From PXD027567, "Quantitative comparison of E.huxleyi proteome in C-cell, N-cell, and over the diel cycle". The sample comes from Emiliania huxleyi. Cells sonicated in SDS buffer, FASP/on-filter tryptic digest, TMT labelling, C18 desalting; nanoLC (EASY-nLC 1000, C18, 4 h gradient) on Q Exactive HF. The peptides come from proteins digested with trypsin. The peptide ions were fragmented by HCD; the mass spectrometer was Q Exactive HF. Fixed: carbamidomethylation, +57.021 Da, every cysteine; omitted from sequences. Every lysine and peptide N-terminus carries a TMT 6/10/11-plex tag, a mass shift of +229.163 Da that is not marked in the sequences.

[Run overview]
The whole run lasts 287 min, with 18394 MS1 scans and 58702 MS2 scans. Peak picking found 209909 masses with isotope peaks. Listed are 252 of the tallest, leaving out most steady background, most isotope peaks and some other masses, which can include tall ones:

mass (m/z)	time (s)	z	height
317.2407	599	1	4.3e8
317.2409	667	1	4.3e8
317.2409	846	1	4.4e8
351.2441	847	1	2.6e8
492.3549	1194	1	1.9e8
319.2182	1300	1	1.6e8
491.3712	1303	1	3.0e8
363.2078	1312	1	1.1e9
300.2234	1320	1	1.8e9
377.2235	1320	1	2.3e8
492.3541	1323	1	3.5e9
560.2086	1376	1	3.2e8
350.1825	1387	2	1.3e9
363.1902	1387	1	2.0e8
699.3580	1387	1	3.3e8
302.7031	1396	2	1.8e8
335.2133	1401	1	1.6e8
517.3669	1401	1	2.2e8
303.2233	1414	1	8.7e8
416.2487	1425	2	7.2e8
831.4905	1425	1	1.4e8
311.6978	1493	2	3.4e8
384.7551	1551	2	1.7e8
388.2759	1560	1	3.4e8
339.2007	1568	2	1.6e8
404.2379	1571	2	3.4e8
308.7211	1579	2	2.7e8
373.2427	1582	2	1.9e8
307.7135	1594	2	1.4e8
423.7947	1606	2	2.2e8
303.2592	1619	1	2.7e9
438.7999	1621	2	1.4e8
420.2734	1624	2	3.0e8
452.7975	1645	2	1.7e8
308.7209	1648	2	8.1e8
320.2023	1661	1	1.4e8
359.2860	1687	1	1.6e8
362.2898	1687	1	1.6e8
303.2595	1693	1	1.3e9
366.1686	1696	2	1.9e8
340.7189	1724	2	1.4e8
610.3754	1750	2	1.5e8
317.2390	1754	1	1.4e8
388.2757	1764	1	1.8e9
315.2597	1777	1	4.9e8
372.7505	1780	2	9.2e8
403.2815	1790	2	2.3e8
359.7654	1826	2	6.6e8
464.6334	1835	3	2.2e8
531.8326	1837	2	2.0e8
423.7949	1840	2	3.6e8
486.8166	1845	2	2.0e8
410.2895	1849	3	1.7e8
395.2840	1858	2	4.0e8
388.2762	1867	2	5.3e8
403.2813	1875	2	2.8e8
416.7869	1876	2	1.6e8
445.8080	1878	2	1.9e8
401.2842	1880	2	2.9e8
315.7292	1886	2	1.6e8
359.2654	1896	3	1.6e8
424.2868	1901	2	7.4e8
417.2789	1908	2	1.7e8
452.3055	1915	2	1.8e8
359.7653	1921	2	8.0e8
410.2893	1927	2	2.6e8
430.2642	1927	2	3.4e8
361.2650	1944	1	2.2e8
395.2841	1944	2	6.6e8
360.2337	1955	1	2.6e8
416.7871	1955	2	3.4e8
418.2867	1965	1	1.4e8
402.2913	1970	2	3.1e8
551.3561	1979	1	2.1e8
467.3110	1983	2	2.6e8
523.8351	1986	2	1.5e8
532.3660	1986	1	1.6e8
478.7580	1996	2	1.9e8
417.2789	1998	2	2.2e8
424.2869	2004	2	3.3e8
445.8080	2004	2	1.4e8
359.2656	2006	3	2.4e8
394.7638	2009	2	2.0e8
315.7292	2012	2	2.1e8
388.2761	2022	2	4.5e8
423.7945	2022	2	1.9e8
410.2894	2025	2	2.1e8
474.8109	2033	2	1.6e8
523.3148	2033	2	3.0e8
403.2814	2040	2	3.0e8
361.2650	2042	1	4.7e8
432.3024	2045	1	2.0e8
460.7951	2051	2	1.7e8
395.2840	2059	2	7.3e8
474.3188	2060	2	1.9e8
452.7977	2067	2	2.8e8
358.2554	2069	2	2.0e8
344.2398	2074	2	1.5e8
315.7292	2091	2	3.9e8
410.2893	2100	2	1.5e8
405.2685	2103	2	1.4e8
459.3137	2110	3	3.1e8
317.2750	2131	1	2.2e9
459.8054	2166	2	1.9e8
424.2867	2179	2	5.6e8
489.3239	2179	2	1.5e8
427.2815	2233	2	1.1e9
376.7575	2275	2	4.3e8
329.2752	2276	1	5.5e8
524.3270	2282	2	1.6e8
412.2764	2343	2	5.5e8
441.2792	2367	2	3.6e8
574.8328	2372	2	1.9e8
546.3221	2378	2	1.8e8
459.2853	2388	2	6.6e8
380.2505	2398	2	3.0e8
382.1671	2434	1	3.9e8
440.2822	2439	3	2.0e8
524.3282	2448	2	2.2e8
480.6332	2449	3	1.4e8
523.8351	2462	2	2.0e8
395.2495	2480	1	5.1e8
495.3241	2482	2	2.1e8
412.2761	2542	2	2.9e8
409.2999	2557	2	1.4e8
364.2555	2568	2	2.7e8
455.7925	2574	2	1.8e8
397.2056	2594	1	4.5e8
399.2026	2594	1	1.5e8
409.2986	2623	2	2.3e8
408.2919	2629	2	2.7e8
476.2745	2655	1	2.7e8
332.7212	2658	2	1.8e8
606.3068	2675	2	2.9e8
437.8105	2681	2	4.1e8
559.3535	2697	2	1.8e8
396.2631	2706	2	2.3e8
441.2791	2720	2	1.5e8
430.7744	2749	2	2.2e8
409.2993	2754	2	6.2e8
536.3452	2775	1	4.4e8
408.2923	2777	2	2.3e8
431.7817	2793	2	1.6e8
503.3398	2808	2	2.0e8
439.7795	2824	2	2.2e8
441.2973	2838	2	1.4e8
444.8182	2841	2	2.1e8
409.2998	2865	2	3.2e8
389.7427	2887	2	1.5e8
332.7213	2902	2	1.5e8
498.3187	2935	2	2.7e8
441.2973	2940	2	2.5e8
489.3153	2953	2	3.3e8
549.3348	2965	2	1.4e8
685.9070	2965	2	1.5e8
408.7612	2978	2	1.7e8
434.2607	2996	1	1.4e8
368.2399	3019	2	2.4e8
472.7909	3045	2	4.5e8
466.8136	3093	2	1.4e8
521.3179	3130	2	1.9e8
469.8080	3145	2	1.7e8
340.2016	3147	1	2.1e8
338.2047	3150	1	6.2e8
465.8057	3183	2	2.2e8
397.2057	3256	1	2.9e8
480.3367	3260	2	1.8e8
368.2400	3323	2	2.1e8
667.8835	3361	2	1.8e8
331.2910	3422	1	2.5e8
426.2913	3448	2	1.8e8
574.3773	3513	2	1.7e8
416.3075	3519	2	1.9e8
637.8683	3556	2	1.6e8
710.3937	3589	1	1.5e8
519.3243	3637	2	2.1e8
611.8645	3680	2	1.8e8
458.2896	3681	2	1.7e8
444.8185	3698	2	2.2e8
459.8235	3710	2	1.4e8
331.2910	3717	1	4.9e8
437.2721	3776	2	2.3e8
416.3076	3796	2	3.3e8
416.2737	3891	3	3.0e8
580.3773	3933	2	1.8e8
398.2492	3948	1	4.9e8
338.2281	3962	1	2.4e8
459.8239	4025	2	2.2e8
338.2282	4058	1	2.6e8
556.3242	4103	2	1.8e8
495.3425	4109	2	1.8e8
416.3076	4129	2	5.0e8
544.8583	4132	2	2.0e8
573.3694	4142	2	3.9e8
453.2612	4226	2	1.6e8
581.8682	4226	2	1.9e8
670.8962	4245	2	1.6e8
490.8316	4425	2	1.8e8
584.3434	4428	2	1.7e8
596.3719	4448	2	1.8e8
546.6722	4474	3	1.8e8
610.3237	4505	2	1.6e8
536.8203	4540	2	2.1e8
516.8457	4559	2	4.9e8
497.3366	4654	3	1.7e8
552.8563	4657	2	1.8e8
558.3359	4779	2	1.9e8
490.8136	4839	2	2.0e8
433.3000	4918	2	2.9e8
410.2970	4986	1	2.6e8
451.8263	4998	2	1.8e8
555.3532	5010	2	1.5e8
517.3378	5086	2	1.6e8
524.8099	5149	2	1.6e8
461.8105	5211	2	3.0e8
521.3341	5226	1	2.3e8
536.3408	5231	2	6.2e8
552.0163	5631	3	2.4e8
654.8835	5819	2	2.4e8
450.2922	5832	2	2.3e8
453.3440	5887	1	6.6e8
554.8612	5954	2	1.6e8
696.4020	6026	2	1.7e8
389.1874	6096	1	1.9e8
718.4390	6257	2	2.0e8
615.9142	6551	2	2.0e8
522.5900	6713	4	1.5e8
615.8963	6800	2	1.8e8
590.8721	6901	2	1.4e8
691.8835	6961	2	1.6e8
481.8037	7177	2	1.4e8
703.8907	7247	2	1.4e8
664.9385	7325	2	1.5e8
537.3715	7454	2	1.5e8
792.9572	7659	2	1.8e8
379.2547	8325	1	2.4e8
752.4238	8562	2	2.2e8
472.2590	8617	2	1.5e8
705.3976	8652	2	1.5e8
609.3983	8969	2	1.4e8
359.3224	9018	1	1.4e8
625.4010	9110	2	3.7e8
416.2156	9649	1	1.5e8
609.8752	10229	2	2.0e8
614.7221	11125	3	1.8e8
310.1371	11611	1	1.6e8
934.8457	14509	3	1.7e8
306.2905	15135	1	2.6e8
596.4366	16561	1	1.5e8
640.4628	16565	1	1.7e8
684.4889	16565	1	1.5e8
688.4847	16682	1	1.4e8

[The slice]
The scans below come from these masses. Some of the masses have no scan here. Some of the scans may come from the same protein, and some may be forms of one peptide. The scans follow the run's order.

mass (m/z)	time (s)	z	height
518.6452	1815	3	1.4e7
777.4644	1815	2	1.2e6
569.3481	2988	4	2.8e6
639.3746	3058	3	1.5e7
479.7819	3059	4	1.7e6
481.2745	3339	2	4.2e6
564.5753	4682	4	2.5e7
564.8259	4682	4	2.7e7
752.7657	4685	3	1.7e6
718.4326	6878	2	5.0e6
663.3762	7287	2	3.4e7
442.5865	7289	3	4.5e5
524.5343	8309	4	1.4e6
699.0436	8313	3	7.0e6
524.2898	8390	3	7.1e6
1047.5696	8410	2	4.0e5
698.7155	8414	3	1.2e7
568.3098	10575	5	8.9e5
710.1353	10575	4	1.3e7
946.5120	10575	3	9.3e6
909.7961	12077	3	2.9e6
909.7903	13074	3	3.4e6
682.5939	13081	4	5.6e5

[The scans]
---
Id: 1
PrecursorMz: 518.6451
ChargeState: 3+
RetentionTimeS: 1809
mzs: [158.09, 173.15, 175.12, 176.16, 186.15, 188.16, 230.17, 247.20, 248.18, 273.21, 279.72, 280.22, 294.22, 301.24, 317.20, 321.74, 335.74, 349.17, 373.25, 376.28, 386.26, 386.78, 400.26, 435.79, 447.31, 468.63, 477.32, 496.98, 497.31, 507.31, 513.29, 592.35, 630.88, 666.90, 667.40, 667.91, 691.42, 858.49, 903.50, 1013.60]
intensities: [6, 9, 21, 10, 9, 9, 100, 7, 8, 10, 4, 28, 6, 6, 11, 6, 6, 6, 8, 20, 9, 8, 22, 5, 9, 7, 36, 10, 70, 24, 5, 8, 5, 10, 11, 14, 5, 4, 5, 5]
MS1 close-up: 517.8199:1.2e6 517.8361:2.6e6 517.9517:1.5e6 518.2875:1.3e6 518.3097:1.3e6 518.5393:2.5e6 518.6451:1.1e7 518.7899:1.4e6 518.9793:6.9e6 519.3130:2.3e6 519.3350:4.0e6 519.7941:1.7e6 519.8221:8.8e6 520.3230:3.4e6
Possible sequences:
#1 KM(+15.99)EVDTK - 0.90
Source protein: inorganic diphosphatase (EMIHUDRAFT_437335, R1FU37)
Labelled peaks:
376.28  y1
477.32  y2
592.35  y3
691.42  y4
294.22  b1++
903.50  y6-CH4SO
1013.60  b5-CH4SO
497.31  precursor-CH4SO+++
230.17  cleaved tag

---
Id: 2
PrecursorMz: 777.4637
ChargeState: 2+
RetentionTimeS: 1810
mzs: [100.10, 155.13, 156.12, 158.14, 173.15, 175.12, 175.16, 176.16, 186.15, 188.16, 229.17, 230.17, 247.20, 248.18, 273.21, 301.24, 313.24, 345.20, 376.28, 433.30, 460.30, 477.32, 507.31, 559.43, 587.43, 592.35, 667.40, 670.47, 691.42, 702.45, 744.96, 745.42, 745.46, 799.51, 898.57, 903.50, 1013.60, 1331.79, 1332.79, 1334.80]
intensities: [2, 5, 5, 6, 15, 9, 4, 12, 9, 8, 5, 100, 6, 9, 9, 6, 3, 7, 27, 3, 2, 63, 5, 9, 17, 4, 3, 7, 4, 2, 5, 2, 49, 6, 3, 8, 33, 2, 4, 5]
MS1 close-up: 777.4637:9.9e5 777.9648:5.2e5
The same neutral mass as scan 1, at another charge and at about the same time. Recurring here: that scan's y1, y2, y3 and y4.
Possible sequences:
#1 KM(+15.99)EVDTK - 0.90
Source protein: inorganic diphosphatase (EMIHUDRAFT_437335, R1FU37)
Labelled peaks:
376.28  y1
477.32  y2
592.35  y3
691.42  y4
587.43  b1
460.30  y2-NH3
903.50  y6-CH4SO
670.47  b2-CH4SO
799.51  b3-CH4SO
898.57  b4-CH4SO
1013.60  b5-CH4SO
559.43  a1
745.46  precursor-CH4SO++
230.17  cleaved tag

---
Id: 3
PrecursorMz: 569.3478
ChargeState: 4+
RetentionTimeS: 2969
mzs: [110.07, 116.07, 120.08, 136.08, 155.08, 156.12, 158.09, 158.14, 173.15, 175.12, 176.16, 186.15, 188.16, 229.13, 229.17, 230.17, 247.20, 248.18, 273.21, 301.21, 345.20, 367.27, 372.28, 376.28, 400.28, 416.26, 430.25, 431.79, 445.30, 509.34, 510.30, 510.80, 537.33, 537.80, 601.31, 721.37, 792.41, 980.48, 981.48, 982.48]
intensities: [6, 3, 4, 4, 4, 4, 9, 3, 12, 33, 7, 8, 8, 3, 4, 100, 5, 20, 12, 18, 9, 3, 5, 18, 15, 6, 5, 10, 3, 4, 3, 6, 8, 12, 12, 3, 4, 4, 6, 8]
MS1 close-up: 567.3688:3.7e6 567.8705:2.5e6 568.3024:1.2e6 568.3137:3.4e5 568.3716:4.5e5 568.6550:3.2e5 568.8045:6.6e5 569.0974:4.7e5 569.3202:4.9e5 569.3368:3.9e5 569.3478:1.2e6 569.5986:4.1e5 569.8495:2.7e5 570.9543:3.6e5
Possible sequences:
#1 AEGNPIKQDEKK at M+1 - 0.99
Source protein: inorganic diphosphatase (EMIHUDRAFT_437335, R1FU37)
Labelled peaks:
376.28  y1
367.27  y2++
431.79  y3++
301.21  b1
430.25  b2
601.31  b4
273.21  a1
230.17  cleaved tag

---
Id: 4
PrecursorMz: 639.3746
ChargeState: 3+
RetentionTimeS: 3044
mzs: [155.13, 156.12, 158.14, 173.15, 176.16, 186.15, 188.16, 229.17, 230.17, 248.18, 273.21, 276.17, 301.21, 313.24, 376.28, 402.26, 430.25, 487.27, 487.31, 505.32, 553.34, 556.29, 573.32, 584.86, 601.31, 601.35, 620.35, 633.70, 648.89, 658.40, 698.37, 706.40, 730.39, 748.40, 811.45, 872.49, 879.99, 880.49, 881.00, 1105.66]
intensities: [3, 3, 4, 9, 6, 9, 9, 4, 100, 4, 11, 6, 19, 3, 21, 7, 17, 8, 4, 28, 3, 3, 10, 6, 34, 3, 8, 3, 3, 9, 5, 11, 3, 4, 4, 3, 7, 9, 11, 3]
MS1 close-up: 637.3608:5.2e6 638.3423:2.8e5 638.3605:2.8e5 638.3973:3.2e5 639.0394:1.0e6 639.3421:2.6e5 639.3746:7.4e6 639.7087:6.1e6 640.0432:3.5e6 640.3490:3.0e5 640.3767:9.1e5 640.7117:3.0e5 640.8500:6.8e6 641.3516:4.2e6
Possible sequences:
#1 AEGNPIKQDEK - 0.99
Source protein: inorganic diphosphatase (EMIHUDRAFT_437335, R1FU37)
Labelled peaks:
376.28  y1
505.32  y2
620.35  y3
748.40  y4
1105.66  y5
553.34  y5++
658.40  y7++
301.21  b1
430.25  b2
487.27  b3
601.31  b4
698.37  b5
811.45  b6
584.86  b7++
648.89  b8++
706.40  b9++
487.31  y2-H2O
730.39  y4-H2O
273.21  a1
402.26  a2
573.32  a4
633.70  precursor-NH3+++
601.35  KQD internal
230.17  cleaved tag

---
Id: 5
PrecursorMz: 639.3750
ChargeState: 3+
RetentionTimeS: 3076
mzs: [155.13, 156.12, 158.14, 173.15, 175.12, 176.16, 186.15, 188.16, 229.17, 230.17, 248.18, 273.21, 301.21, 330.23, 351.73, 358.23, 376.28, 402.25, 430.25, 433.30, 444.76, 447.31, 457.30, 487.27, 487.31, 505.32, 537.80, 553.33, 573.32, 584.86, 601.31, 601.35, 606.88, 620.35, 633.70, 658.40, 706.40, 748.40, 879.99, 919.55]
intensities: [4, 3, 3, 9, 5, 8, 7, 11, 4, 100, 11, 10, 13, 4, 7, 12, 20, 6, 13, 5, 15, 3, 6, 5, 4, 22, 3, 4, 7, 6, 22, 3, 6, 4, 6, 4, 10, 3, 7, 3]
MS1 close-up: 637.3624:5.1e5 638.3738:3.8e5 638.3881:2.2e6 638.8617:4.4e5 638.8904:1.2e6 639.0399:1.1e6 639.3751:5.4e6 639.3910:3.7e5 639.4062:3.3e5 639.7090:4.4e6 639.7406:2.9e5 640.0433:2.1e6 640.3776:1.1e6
The same precursor as scan 4. The peaks in common include that scan's b7++, b9++, y1, y2, y3, y4, y5++ and y7++.
Possible sequences:
#1 AEGNPIKQDEK - 0.99
Source protein: inorganic diphosphatase (EMIHUDRAFT_437335, R1FU37)
Labelled peaks:
376.28  y1
505.32  y2
620.35  y3
748.40  y4
553.33  y5++
658.40  y7++
301.21  b1
430.25  b2
487.27  b3
601.31  b4
584.86  b7++
706.40  b9++
487.31  y2-H2O
273.21  a1
402.25  a2
573.32  a4
633.70  precursor-NH3+++
601.35  KQD internal
230.17  cleaved tag

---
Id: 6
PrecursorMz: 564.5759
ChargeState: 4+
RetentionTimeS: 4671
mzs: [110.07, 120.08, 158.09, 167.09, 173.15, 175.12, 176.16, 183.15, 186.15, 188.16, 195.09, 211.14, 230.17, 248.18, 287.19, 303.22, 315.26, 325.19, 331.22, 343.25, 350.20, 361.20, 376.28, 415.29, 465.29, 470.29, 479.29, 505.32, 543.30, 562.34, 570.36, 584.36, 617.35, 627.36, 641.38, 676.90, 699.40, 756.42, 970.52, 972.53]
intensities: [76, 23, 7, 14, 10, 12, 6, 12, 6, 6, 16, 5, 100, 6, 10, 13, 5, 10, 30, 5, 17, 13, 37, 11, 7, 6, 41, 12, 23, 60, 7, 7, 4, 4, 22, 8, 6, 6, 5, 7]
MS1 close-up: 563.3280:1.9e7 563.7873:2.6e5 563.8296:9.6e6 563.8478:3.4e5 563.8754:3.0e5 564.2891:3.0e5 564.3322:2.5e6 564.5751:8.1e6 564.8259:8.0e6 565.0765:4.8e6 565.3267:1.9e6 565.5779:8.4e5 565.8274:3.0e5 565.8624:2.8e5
Possible sequences:
#1 TPDGKPINAFGHGEK - 0.99
Source protein: inorganic diphosphatase (EMIHUDRAFT_437335, R1FU37)
Labelled peaks:
376.28  y1
505.32  y2
562.34  y3
699.40  y4
350.20  y4++
756.42  y5
331.22  b1
543.30  b3
479.29  b5++
584.36  b7++
641.38  b8++
676.90  b9++
470.29  b5-H2O++
303.22  a1
167.09  GH-CO internal
183.15  PI-CO internal
195.09  GH internal
211.14  PI internal
325.19  PIN internal
415.29  GK internal
110.07  Imm-H
120.08  Imm-F
230.17  cleaved tag

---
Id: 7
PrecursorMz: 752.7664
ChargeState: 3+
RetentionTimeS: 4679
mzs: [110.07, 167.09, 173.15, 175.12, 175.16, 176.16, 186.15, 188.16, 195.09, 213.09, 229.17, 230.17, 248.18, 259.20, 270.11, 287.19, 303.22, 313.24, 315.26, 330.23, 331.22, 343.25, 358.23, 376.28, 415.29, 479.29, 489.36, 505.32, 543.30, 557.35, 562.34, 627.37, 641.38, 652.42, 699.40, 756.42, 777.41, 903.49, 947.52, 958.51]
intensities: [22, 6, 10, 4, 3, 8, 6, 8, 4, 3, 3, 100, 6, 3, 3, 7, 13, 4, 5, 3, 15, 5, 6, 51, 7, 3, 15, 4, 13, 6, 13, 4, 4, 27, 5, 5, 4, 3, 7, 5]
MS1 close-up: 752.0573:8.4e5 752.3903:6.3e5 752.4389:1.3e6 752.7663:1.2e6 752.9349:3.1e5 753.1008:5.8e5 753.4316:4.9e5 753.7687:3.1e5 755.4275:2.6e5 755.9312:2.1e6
Possible sequences:
#1 TPDGKPINAFGHGEK at M+1 - 0.99
Source protein: inorganic diphosphatase (EMIHUDRAFT_437335, R1FU37)
Labelled peaks:
376.28  y1
505.32  y2
562.34  y3
699.40  y4
756.42  y5
903.49  y6
331.22  b1
543.30  b3
479.29  b5++
641.38  b8++
303.22  a1
270.11  PDG internal
627.37  PDGK internal
110.07  Imm-H
230.17  cleaved tag

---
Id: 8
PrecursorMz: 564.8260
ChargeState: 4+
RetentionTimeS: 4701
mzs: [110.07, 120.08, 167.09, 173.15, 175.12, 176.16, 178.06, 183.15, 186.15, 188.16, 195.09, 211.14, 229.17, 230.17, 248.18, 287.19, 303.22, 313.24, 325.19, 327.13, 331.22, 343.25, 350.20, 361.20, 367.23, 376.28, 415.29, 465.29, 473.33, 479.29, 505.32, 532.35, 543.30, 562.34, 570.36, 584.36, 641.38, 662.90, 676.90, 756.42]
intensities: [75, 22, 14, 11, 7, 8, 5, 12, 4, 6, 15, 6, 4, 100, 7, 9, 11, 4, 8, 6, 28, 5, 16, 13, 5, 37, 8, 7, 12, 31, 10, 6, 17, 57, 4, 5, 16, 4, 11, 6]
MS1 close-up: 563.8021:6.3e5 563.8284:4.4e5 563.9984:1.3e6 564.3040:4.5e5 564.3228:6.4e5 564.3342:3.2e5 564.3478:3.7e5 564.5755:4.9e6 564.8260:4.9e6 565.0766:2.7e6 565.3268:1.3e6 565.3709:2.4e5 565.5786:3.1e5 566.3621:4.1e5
Possible sequences:
#1 TPDGKPINAFGHGEK at M+1 - 0.99
Source protein: inorganic diphosphatase (EMIHUDRAFT_437335, R1FU37)
Labelled peaks:
376.28  y1
505.32  y2
562.34  y3
350.20  y4++
756.42  y5
331.22  b1
543.30  b3
479.29  b5++
584.36  b7++
641.38  b8++
676.90  b9++
303.22  a1
167.09  GH-CO internal
183.15  PI-CO internal
195.09  GH internal
211.14  PI internal
325.19  PIN internal
415.29  GK internal
110.07  Imm-H
120.08  Imm-F
230.17  cleaved tag

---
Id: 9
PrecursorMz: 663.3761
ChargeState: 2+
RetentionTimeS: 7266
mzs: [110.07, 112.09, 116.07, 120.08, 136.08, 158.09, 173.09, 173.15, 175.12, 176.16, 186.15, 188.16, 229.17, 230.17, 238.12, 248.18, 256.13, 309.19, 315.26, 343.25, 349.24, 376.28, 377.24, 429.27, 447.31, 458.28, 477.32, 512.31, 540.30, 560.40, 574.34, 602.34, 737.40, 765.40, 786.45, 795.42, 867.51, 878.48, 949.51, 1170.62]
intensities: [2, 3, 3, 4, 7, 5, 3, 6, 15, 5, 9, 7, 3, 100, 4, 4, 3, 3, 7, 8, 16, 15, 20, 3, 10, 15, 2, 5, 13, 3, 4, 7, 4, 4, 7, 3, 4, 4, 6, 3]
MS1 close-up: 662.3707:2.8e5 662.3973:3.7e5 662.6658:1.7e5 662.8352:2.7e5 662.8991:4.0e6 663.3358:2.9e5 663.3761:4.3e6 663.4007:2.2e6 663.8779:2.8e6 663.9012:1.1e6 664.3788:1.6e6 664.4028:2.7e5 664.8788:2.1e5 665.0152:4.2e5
Possible sequences:
#1 FYPGTVSGIR - 0.90
Source protein: inorganic diphosphatase (EMIHUDRAFT_437335, R1FU37)
Labelled peaks:
175.12  y1
786.45  y8
949.51  y9
377.24  b1
540.30  b2
795.42  b5
158.09  y1-NH3
349.24  a1
512.31  a2
238.12  PGT-H2O internal
256.13  PGT internal
112.09  Imm-R-NH3
120.08  Imm-F
136.08  Imm-Y
230.17  cleaved tag
Looks chimeric with: LDGSYLAK (2+, m/z 662.90): y1 376.28, y2 447.31, b2 458.28, y3 560.40, b4 602.34, b5 765.40, y6 867.51, b6 878.48

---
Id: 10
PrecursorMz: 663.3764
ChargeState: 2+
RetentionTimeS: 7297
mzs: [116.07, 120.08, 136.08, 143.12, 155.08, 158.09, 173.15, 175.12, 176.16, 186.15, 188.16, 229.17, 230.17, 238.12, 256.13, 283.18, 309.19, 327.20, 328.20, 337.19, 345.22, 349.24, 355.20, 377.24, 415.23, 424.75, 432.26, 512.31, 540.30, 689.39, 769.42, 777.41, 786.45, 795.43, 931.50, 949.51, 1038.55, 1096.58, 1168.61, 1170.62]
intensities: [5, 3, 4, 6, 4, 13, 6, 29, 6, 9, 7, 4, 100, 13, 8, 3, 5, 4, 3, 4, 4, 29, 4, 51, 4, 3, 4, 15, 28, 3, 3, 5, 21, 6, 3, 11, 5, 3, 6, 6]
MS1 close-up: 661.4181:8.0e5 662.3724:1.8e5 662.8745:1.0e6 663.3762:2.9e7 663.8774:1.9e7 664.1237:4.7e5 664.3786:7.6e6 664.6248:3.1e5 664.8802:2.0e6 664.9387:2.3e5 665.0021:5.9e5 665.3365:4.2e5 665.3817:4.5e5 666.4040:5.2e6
Same precursor as scan 9. The peaks in common include that scan's b1, b2, b5, y1, y8 and y9.
Possible sequences:
#1 FYPGTVSGIR - 0.99
Source protein: inorganic diphosphatase (EMIHUDRAFT_437335, R1FU37)
Labelled peaks:
175.12  y1
345.22  y3
432.26  y4
689.39  y7
786.45  y8
949.51  y9
377.24  b1
540.30  b2
795.43  b5
1038.55  b8
158.09  y1-NH3
328.20  y3-NH3
415.23  y4-NH3
769.42  y8-NH3
931.50  y9-H2O
777.41  b5-H2O
349.24  a1
512.31  a2
155.08  PG internal
238.12  PGT-H2O internal
256.13  PGT internal
355.20  PGTV internal
120.08  Imm-F
136.08  Imm-Y
230.17  cleaved tag

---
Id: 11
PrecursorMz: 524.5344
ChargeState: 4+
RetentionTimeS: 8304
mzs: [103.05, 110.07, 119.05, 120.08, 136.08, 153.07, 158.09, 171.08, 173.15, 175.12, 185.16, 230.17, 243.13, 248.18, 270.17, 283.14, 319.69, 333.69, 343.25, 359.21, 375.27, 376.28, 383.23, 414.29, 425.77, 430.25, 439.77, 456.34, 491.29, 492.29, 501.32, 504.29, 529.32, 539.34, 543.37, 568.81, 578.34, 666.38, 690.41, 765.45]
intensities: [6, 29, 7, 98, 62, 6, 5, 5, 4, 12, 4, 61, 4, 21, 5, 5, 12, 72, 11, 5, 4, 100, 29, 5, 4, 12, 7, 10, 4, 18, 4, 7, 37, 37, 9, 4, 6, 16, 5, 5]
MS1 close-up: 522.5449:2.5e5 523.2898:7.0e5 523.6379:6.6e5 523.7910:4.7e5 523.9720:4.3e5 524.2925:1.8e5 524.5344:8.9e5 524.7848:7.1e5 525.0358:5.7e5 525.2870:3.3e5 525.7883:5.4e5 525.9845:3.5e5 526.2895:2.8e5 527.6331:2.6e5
Possible sequences:
#1 EAVHVIEETN(+0.98)GFYK - 0.90
Source protein: inorganic diphosphatase (EMIHUDRAFT_437335, R1FU37)
Labelled peaks:
376.28  y1
539.34  y2
270.17  y2++
359.21  b1
430.25  b2
529.32  b3
666.38  b4
333.69  b4++
765.45  b5
383.23  b5++
439.77  b6++
504.29  b7++
568.81  b8++
501.32  a3
243.13  IE internal
110.07  Imm-H
120.08  Imm-F
136.08  Imm-Y
230.17  cleaved tag

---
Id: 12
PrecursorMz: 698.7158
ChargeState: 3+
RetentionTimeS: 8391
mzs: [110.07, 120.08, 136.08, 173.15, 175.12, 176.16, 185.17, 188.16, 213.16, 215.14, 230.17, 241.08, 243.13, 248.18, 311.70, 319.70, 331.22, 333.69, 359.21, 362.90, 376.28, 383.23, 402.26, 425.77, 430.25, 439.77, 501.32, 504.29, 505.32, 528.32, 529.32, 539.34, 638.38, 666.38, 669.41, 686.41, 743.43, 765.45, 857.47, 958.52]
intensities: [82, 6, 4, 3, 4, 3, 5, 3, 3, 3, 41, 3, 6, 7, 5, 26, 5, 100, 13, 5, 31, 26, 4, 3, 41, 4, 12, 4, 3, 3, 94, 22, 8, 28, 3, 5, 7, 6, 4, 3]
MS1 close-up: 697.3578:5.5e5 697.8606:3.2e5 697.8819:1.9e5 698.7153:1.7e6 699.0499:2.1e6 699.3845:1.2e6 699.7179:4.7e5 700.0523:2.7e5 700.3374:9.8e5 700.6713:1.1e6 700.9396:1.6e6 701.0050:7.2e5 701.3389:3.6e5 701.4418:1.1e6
Compared with scan 11, this peptide measures about 0.98 Da lighter. Recurring here: that scan's b4, b4++, b5, b5++, b6++, b7++, y1 and y2.
Possible sequences:
#1 EAVHVIEETNGFYK - 0.99
Source protein: inorganic diphosphatase (EMIHUDRAFT_437335, R1FU37)
Labelled peaks:
376.28  y1
539.34  y2
686.41  y3
743.43  y4
857.47  y5
958.52  y6
359.21  b1
430.25  b2
529.32  b3
666.38  b4
333.69  b4++
765.45  b5
383.23  b5++
439.77  b6++
504.29  b7++
331.22  a1
402.26  a2
501.32  a3
638.38  a4
185.17  VI-CO internal
213.16  VI internal
215.14  IE-CO internal
243.13  IE internal
110.07  Imm-H
120.08  Imm-F
136.08  Imm-Y
230.17  cleaved tag

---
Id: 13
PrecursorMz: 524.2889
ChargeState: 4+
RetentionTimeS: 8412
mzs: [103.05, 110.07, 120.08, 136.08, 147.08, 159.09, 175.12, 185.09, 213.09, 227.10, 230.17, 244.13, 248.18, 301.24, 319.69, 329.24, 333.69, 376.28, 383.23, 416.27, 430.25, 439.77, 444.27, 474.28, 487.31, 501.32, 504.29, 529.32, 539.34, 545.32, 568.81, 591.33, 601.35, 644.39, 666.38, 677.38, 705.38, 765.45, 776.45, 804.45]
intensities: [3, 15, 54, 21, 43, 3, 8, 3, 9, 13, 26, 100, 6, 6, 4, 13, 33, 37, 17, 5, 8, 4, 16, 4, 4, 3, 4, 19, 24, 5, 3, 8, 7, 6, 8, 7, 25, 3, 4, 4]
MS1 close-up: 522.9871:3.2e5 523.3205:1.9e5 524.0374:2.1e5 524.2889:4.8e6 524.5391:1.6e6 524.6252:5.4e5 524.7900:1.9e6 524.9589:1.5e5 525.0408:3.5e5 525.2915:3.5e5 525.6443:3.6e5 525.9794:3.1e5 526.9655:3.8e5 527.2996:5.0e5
The same neutral mass as scan 12, in a different charge state and at about the same time. The peaks in common include scan 12's b4, b4++, b5, b5++, b6++, b7++, y1 and y2.
Possible sequences:
#1 EAVHVIEETNGFYK - 0.99
Source protein: inorganic diphosphatase (EMIHUDRAFT_437335, R1FU37)
Labelled peaks:
376.28  y1
539.34  y2
430.25  b2
529.32  b3
666.38  b4
333.69  b4++
765.45  b5
383.23  b5++
439.77  b6++
504.29  b7++
568.81  b8++
501.32  a3
110.07  Imm-H
120.08  Imm-F
136.08  Imm-Y
230.17  cleaved tag

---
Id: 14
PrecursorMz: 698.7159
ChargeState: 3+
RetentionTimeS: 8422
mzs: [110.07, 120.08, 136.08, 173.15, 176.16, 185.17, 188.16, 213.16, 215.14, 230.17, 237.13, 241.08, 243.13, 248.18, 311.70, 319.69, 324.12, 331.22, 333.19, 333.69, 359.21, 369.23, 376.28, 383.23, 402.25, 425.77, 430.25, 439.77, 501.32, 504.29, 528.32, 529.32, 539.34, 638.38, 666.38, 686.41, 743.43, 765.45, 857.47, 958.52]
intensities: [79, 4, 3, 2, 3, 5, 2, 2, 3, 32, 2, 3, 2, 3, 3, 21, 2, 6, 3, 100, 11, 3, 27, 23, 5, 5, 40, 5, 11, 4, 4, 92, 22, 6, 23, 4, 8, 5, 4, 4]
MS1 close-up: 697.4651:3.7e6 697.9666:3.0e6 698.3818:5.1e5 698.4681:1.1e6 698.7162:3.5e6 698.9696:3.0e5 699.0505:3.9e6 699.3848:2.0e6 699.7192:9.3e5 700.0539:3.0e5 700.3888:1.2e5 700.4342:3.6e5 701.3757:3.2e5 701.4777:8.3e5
Same precursor as scan 12. Shared peaks include that scan's b6++, b7++, y1, y2, y3, y4, y5 and y6.
Possible sequences:
#1 EAVHVIEETNGFYK - 0.99
Source protein: inorganic diphosphatase (EMIHUDRAFT_437335, R1FU37)
Labelled peaks:
376.28  y1
539.34  y2
686.41  y3
743.43  y4
857.47  y5
958.52  y6
359.21  b1
430.25  b2
529.32  b3
666.38  b4
333.69  b4++
765.45  b5
383.23  b5++
439.77  b6++
504.29  b7++
331.22  a1
402.25  a2
501.32  a3
638.38  a4
185.17  VI-CO internal
213.16  VI internal
215.14  IE-CO internal
237.13  VH internal
243.13  IE internal
110.07  Imm-H
120.08  Imm-F
136.08  Imm-Y
230.17  cleaved tag

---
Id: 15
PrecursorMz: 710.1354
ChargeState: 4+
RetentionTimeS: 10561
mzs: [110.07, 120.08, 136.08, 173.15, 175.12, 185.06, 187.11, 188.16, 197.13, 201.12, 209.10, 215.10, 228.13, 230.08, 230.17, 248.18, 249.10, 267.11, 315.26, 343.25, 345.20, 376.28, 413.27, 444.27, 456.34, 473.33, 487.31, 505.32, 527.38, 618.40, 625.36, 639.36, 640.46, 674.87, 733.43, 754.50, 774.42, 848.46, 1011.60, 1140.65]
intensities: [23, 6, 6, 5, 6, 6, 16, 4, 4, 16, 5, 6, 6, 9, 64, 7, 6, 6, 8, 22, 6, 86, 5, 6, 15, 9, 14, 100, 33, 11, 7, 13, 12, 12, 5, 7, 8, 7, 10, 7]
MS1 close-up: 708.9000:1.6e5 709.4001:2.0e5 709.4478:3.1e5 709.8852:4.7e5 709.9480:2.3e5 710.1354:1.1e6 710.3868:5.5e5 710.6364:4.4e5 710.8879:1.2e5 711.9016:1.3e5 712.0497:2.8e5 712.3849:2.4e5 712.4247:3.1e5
Possible sequences:
#1 LIAINAADEHAAQINDVDDIEK at M+1 - 0.99
Source protein: inorganic diphosphatase (EMIHUDRAFT_437335, R1FU37)
Labelled peaks:
376.28  y1
505.32  y2
618.40  y3
733.43  y4
848.46  y5
343.25  b1
456.34  b2
527.38  b3
640.46  b4
754.50  b5
1011.60  b8
1140.65  b9
639.36  b10++
674.87  b11++
774.42  b13++
487.31  y2-H2O
315.26  a1
187.11  DV-CO internal
209.10  HA internal
215.10  DV internal
228.13  IN internal
230.08  ND internal
249.10  EH-H2O internal
267.11  EH internal
110.07  Imm-H
230.17  cleaved tag

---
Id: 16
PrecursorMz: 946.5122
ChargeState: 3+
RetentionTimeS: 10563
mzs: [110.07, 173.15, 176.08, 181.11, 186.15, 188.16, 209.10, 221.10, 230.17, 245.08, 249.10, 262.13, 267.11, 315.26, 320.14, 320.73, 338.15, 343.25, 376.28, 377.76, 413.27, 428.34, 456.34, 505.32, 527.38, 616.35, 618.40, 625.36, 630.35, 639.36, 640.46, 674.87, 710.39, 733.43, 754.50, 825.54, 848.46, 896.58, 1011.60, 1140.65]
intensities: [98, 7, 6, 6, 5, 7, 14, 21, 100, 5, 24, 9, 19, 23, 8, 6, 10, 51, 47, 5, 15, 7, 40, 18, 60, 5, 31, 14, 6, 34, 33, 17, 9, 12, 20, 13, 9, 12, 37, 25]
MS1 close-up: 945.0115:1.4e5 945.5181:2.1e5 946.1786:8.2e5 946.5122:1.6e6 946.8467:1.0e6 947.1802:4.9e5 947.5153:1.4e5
Possible sequences:
#1 LIAINAADEHAAQINDVDDIEK at M+1 - 0.99
Source protein: inorganic diphosphatase (EMIHUDRAFT_437335, R1FU37)
Labelled peaks:
376.28  y1
505.32  y2
618.40  y3
733.43  y4
848.46  y5
343.25  b1
456.34  b2
527.38  b3
640.46  b4
754.50  b5
825.54  b6
896.58  b7
1011.60  b8
1140.65  b9
639.36  b10++
674.87  b11++
710.39  b12++
630.35  b10-H2O++
315.26  a1
428.34  a2
181.11  HA-CO internal
209.10  HA internal
245.08  DE internal
249.10  EH-H2O internal
267.11  EH internal
320.14  EHA-H2O internal
338.15  EHA internal
110.07  Imm-H
230.17  cleaved tag

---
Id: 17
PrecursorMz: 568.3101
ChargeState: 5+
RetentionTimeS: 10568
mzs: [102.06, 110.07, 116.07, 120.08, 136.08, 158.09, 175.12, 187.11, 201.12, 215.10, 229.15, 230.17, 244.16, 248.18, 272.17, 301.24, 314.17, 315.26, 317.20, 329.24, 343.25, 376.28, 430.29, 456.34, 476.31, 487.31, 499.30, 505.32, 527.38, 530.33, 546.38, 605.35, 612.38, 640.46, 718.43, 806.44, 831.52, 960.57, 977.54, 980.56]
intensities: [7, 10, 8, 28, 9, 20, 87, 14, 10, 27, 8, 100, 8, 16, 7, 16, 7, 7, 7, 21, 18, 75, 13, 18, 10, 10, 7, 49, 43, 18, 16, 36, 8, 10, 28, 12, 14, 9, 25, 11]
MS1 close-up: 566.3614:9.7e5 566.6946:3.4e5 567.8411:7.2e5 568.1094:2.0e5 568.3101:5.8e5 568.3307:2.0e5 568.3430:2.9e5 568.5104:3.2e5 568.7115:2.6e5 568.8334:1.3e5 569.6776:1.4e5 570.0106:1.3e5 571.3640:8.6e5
Possible sequences:
#1 LIAINAADEHAAQINDVDDIEK at M+1 - 0.90
Source protein: inorganic diphosphatase (EMIHUDRAFT_437335, R1FU37)
Labelled peaks:
376.28  y1
505.32  y2
343.25  b1
456.34  b2
527.38  b3
640.46  b4
487.31  y2-H2O
244.16  y2-H2O++
315.26  a1
102.06  Imm-E
110.07  Imm-H
230.17  cleaved tag

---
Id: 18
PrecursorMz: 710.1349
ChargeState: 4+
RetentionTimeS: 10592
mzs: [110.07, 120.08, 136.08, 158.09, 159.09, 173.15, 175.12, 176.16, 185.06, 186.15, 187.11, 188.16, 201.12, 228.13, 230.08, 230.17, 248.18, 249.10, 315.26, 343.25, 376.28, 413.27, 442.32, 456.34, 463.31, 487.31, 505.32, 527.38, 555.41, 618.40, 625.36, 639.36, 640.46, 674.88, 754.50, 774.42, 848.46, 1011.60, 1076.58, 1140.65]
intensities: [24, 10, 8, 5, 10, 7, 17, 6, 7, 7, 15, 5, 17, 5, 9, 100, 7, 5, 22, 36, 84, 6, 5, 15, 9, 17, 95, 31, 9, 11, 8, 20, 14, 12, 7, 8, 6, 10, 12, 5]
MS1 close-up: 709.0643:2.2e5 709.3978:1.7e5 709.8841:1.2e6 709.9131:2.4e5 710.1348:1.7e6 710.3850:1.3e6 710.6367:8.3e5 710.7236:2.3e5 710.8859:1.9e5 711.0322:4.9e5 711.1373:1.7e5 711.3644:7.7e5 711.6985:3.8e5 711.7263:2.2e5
Possible sequences:
#1 LIAINAADEHAAQINDVDDIEK at M+1 - 0.99
Source protein: inorganic diphosphatase (EMIHUDRAFT_437335, R1FU37)
Labelled peaks:
376.28  y1
505.32  y2
618.40  y3
848.46  y5
343.25  b1
456.34  b2
527.38  b3
640.46  b4
754.50  b5
1011.60  b8
1140.65  b9
639.36  b10++
674.88  b11++
774.42  b13++
487.31  y2-H2O
315.26  a1
228.13  IN internal
230.08  ND internal
110.07  Imm-H
230.17  cleaved tag

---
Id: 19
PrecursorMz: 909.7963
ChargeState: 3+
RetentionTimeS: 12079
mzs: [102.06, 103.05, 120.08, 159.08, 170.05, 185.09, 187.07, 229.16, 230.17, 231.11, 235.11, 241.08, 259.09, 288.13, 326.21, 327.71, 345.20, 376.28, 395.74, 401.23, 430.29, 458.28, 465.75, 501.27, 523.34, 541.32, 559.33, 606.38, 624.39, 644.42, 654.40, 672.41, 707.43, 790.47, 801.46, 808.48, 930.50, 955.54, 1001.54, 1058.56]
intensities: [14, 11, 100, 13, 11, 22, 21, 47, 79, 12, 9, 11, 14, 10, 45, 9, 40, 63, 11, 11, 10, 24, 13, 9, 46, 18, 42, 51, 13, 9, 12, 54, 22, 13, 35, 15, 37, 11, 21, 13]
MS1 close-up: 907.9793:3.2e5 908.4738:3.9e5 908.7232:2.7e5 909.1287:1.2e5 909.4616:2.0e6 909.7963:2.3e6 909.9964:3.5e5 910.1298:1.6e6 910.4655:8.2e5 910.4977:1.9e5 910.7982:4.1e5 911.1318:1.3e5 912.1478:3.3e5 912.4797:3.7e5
Possible sequences:
#1 DITLEEAGEFGTTDFTM(+15.99)TFK - 0.90
Source protein: inorganic diphosphatase (EMIHUDRAFT_437335, R1FU37)
Labelled peaks:
376.28  y1
523.34  y2
624.39  y3
345.20  b1
458.28  b2
559.33  b3
672.41  b4
801.46  b5
930.50  b6
1001.54  b7
1058.56  b8
606.38  y3-H2O
707.43  y4-CH4SO
808.48  y5-CH4SO
955.54  y6-CH4SO
501.27  y6-H2O++
541.32  b3-H2O
654.40  b4-H2O
430.29  a2
644.42  a4
159.08  GT internal
187.07  GE internal
241.08  EE-H2O internal
259.09  EE internal
102.06  Imm-E
120.08  Imm-F
230.17  cleaved tag

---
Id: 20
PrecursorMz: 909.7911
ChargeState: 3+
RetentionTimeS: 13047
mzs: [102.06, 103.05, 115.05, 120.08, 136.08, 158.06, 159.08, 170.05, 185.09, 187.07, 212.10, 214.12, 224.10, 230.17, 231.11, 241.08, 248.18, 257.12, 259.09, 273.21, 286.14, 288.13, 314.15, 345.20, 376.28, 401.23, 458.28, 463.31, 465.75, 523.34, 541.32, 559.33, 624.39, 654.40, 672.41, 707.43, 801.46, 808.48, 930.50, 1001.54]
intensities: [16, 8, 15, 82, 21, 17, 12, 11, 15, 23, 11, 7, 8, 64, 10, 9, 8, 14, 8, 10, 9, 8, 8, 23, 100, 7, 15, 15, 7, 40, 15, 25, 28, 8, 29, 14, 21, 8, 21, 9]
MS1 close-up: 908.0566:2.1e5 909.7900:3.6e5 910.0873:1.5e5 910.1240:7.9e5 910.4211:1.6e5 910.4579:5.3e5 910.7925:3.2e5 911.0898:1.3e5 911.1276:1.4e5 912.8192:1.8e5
Same precursor as scan 19, but 16 min later. Recurring here: that scan's b3, b4, b5, b6, b7, y1, y2 and y3.
Possible sequences:
#1 DITLEEAGEFGTTDFTM(+15.99)TFK - 0.99
Source protein: inorganic diphosphatase (EMIHUDRAFT_437335, R1FU37)
Labelled peaks:
376.28  y1
523.34  y2
624.39  y3
345.20  b1
458.28  b2
559.33  b3
672.41  b4
801.46  b5
930.50  b6
1001.54  b7
707.43  y4-CH4SO
808.48  y5-CH4SO
541.32  b3-H2O
654.40  b4-H2O
159.08  GT internal
187.07  GE internal
241.08  EE-H2O internal
259.09  EE internal
102.06  Imm-E
120.08  Imm-F
230.17  cleaved tag

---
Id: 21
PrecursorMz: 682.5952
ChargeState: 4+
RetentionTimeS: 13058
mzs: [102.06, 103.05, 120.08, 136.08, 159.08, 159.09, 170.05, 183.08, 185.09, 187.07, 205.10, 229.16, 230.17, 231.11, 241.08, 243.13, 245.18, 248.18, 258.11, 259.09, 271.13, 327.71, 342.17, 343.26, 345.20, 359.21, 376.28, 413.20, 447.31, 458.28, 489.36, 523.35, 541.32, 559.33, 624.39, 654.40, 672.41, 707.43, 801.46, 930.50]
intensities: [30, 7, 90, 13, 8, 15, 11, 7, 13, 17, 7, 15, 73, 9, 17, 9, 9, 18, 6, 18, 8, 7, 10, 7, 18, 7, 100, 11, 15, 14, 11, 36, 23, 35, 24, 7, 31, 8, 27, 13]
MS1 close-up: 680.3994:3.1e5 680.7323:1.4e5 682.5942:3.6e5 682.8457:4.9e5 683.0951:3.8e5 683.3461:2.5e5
Same neutral mass as scan 20, in a different charge state and at about the same time. Shared peaks include that scan's b2, b3, b4, b5, b6, y1, y2 and y3.
Possible sequences:
#1 DITLEEAGEFGTTDFTM(+15.99)TFK - 0.90
Source protein: inorganic diphosphatase (EMIHUDRAFT_437335, R1FU37)
Labelled peaks:
376.28  y1
523.35  y2
624.39  y3
345.20  b1
458.28  b2
559.33  b3
672.41  b4
801.46  b5
930.50  b6
707.43  y4-CH4SO
541.32  b3-H2O
654.40  b4-H2O
159.08  GT internal
187.07  GE internal
205.10  FG internal
241.08  EE-H2O internal
243.13  LE internal
258.11  EAG internal
259.09  EE internal
102.06  Imm-E
120.08  Imm-F
230.17  cleaved tag

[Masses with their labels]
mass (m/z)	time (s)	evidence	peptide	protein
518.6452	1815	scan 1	KM(+15.99)EVDTK	inorganic diphosphatase (R1FU37)
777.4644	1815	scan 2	KM(+15.99)EVDTK	inorganic diphosphatase (R1FU37)
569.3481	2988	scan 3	AEGNPIKQDEKK at M+1	inorganic diphosphatase (R1FU37)
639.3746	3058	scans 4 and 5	AEGNPIKQDEK	inorganic diphosphatase (R1FU37)
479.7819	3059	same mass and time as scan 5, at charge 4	AEGNPIKQDEK	inorganic diphosphatase (R1FU37)
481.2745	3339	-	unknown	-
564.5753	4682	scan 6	TPDGKPINAFGHGEK	inorganic diphosphatase (R1FU37)
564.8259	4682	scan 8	TPDGKPINAFGHGEK at M+1	inorganic diphosphatase (R1FU37)
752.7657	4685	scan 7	TPDGKPINAFGHGEK at M+1	inorganic diphosphatase (R1FU37)
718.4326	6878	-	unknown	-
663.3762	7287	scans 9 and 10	FYPGTVSGIR	inorganic diphosphatase (R1FU37)
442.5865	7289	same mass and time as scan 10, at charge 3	FYPGTVSGIR	inorganic diphosphatase (R1FU37)
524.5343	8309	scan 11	EAVHVIEETN(+0.98)GFYK	inorganic diphosphatase (R1FU37)
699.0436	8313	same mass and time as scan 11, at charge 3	EAVHVIEETN(+0.98)GFYK	inorganic diphosphatase (R1FU37)
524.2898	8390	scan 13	EAVHVIEETNGFYK	inorganic diphosphatase (R1FU37)
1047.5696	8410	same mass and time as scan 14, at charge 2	EAVHVIEETNGFYK	inorganic diphosphatase (R1FU37)
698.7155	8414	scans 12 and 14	EAVHVIEETNGFYK	inorganic diphosphatase (R1FU37)
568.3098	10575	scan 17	LIAINAADEHAAQINDVDDIEK at M+1	inorganic diphosphatase (R1FU37)
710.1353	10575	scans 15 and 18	LIAINAADEHAAQINDVDDIEK at M+1	inorganic diphosphatase (R1FU37)
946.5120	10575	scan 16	LIAINAADEHAAQINDVDDIEK at M+1	inorganic diphosphatase (R1FU37)
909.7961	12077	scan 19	DITLEEAGEFGTTDFTM(+15.99)TFK	inorganic diphosphatase (R1FU37)
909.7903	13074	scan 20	DITLEEAGEFGTTDFTM(+15.99)TFK	inorganic diphosphatase (R1FU37)
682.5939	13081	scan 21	DITLEEAGEFGTTDFTM(+15.99)TFK	inorganic diphosphatase (R1FU37)

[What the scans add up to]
- Scans 1, 2, 3, 4, 5, 6, 7, 8, 9, 10, 11, 12, 13, 14, 15, 16, 17, 18, 19, 20 and 21: 8 peptides of inorganic diphosphatase (EMIHUDRAFT_437335, R1FU37). These scans cover residues 41-60, 94-112, 190-221, 229-243 and 249-262 of its 282 residues.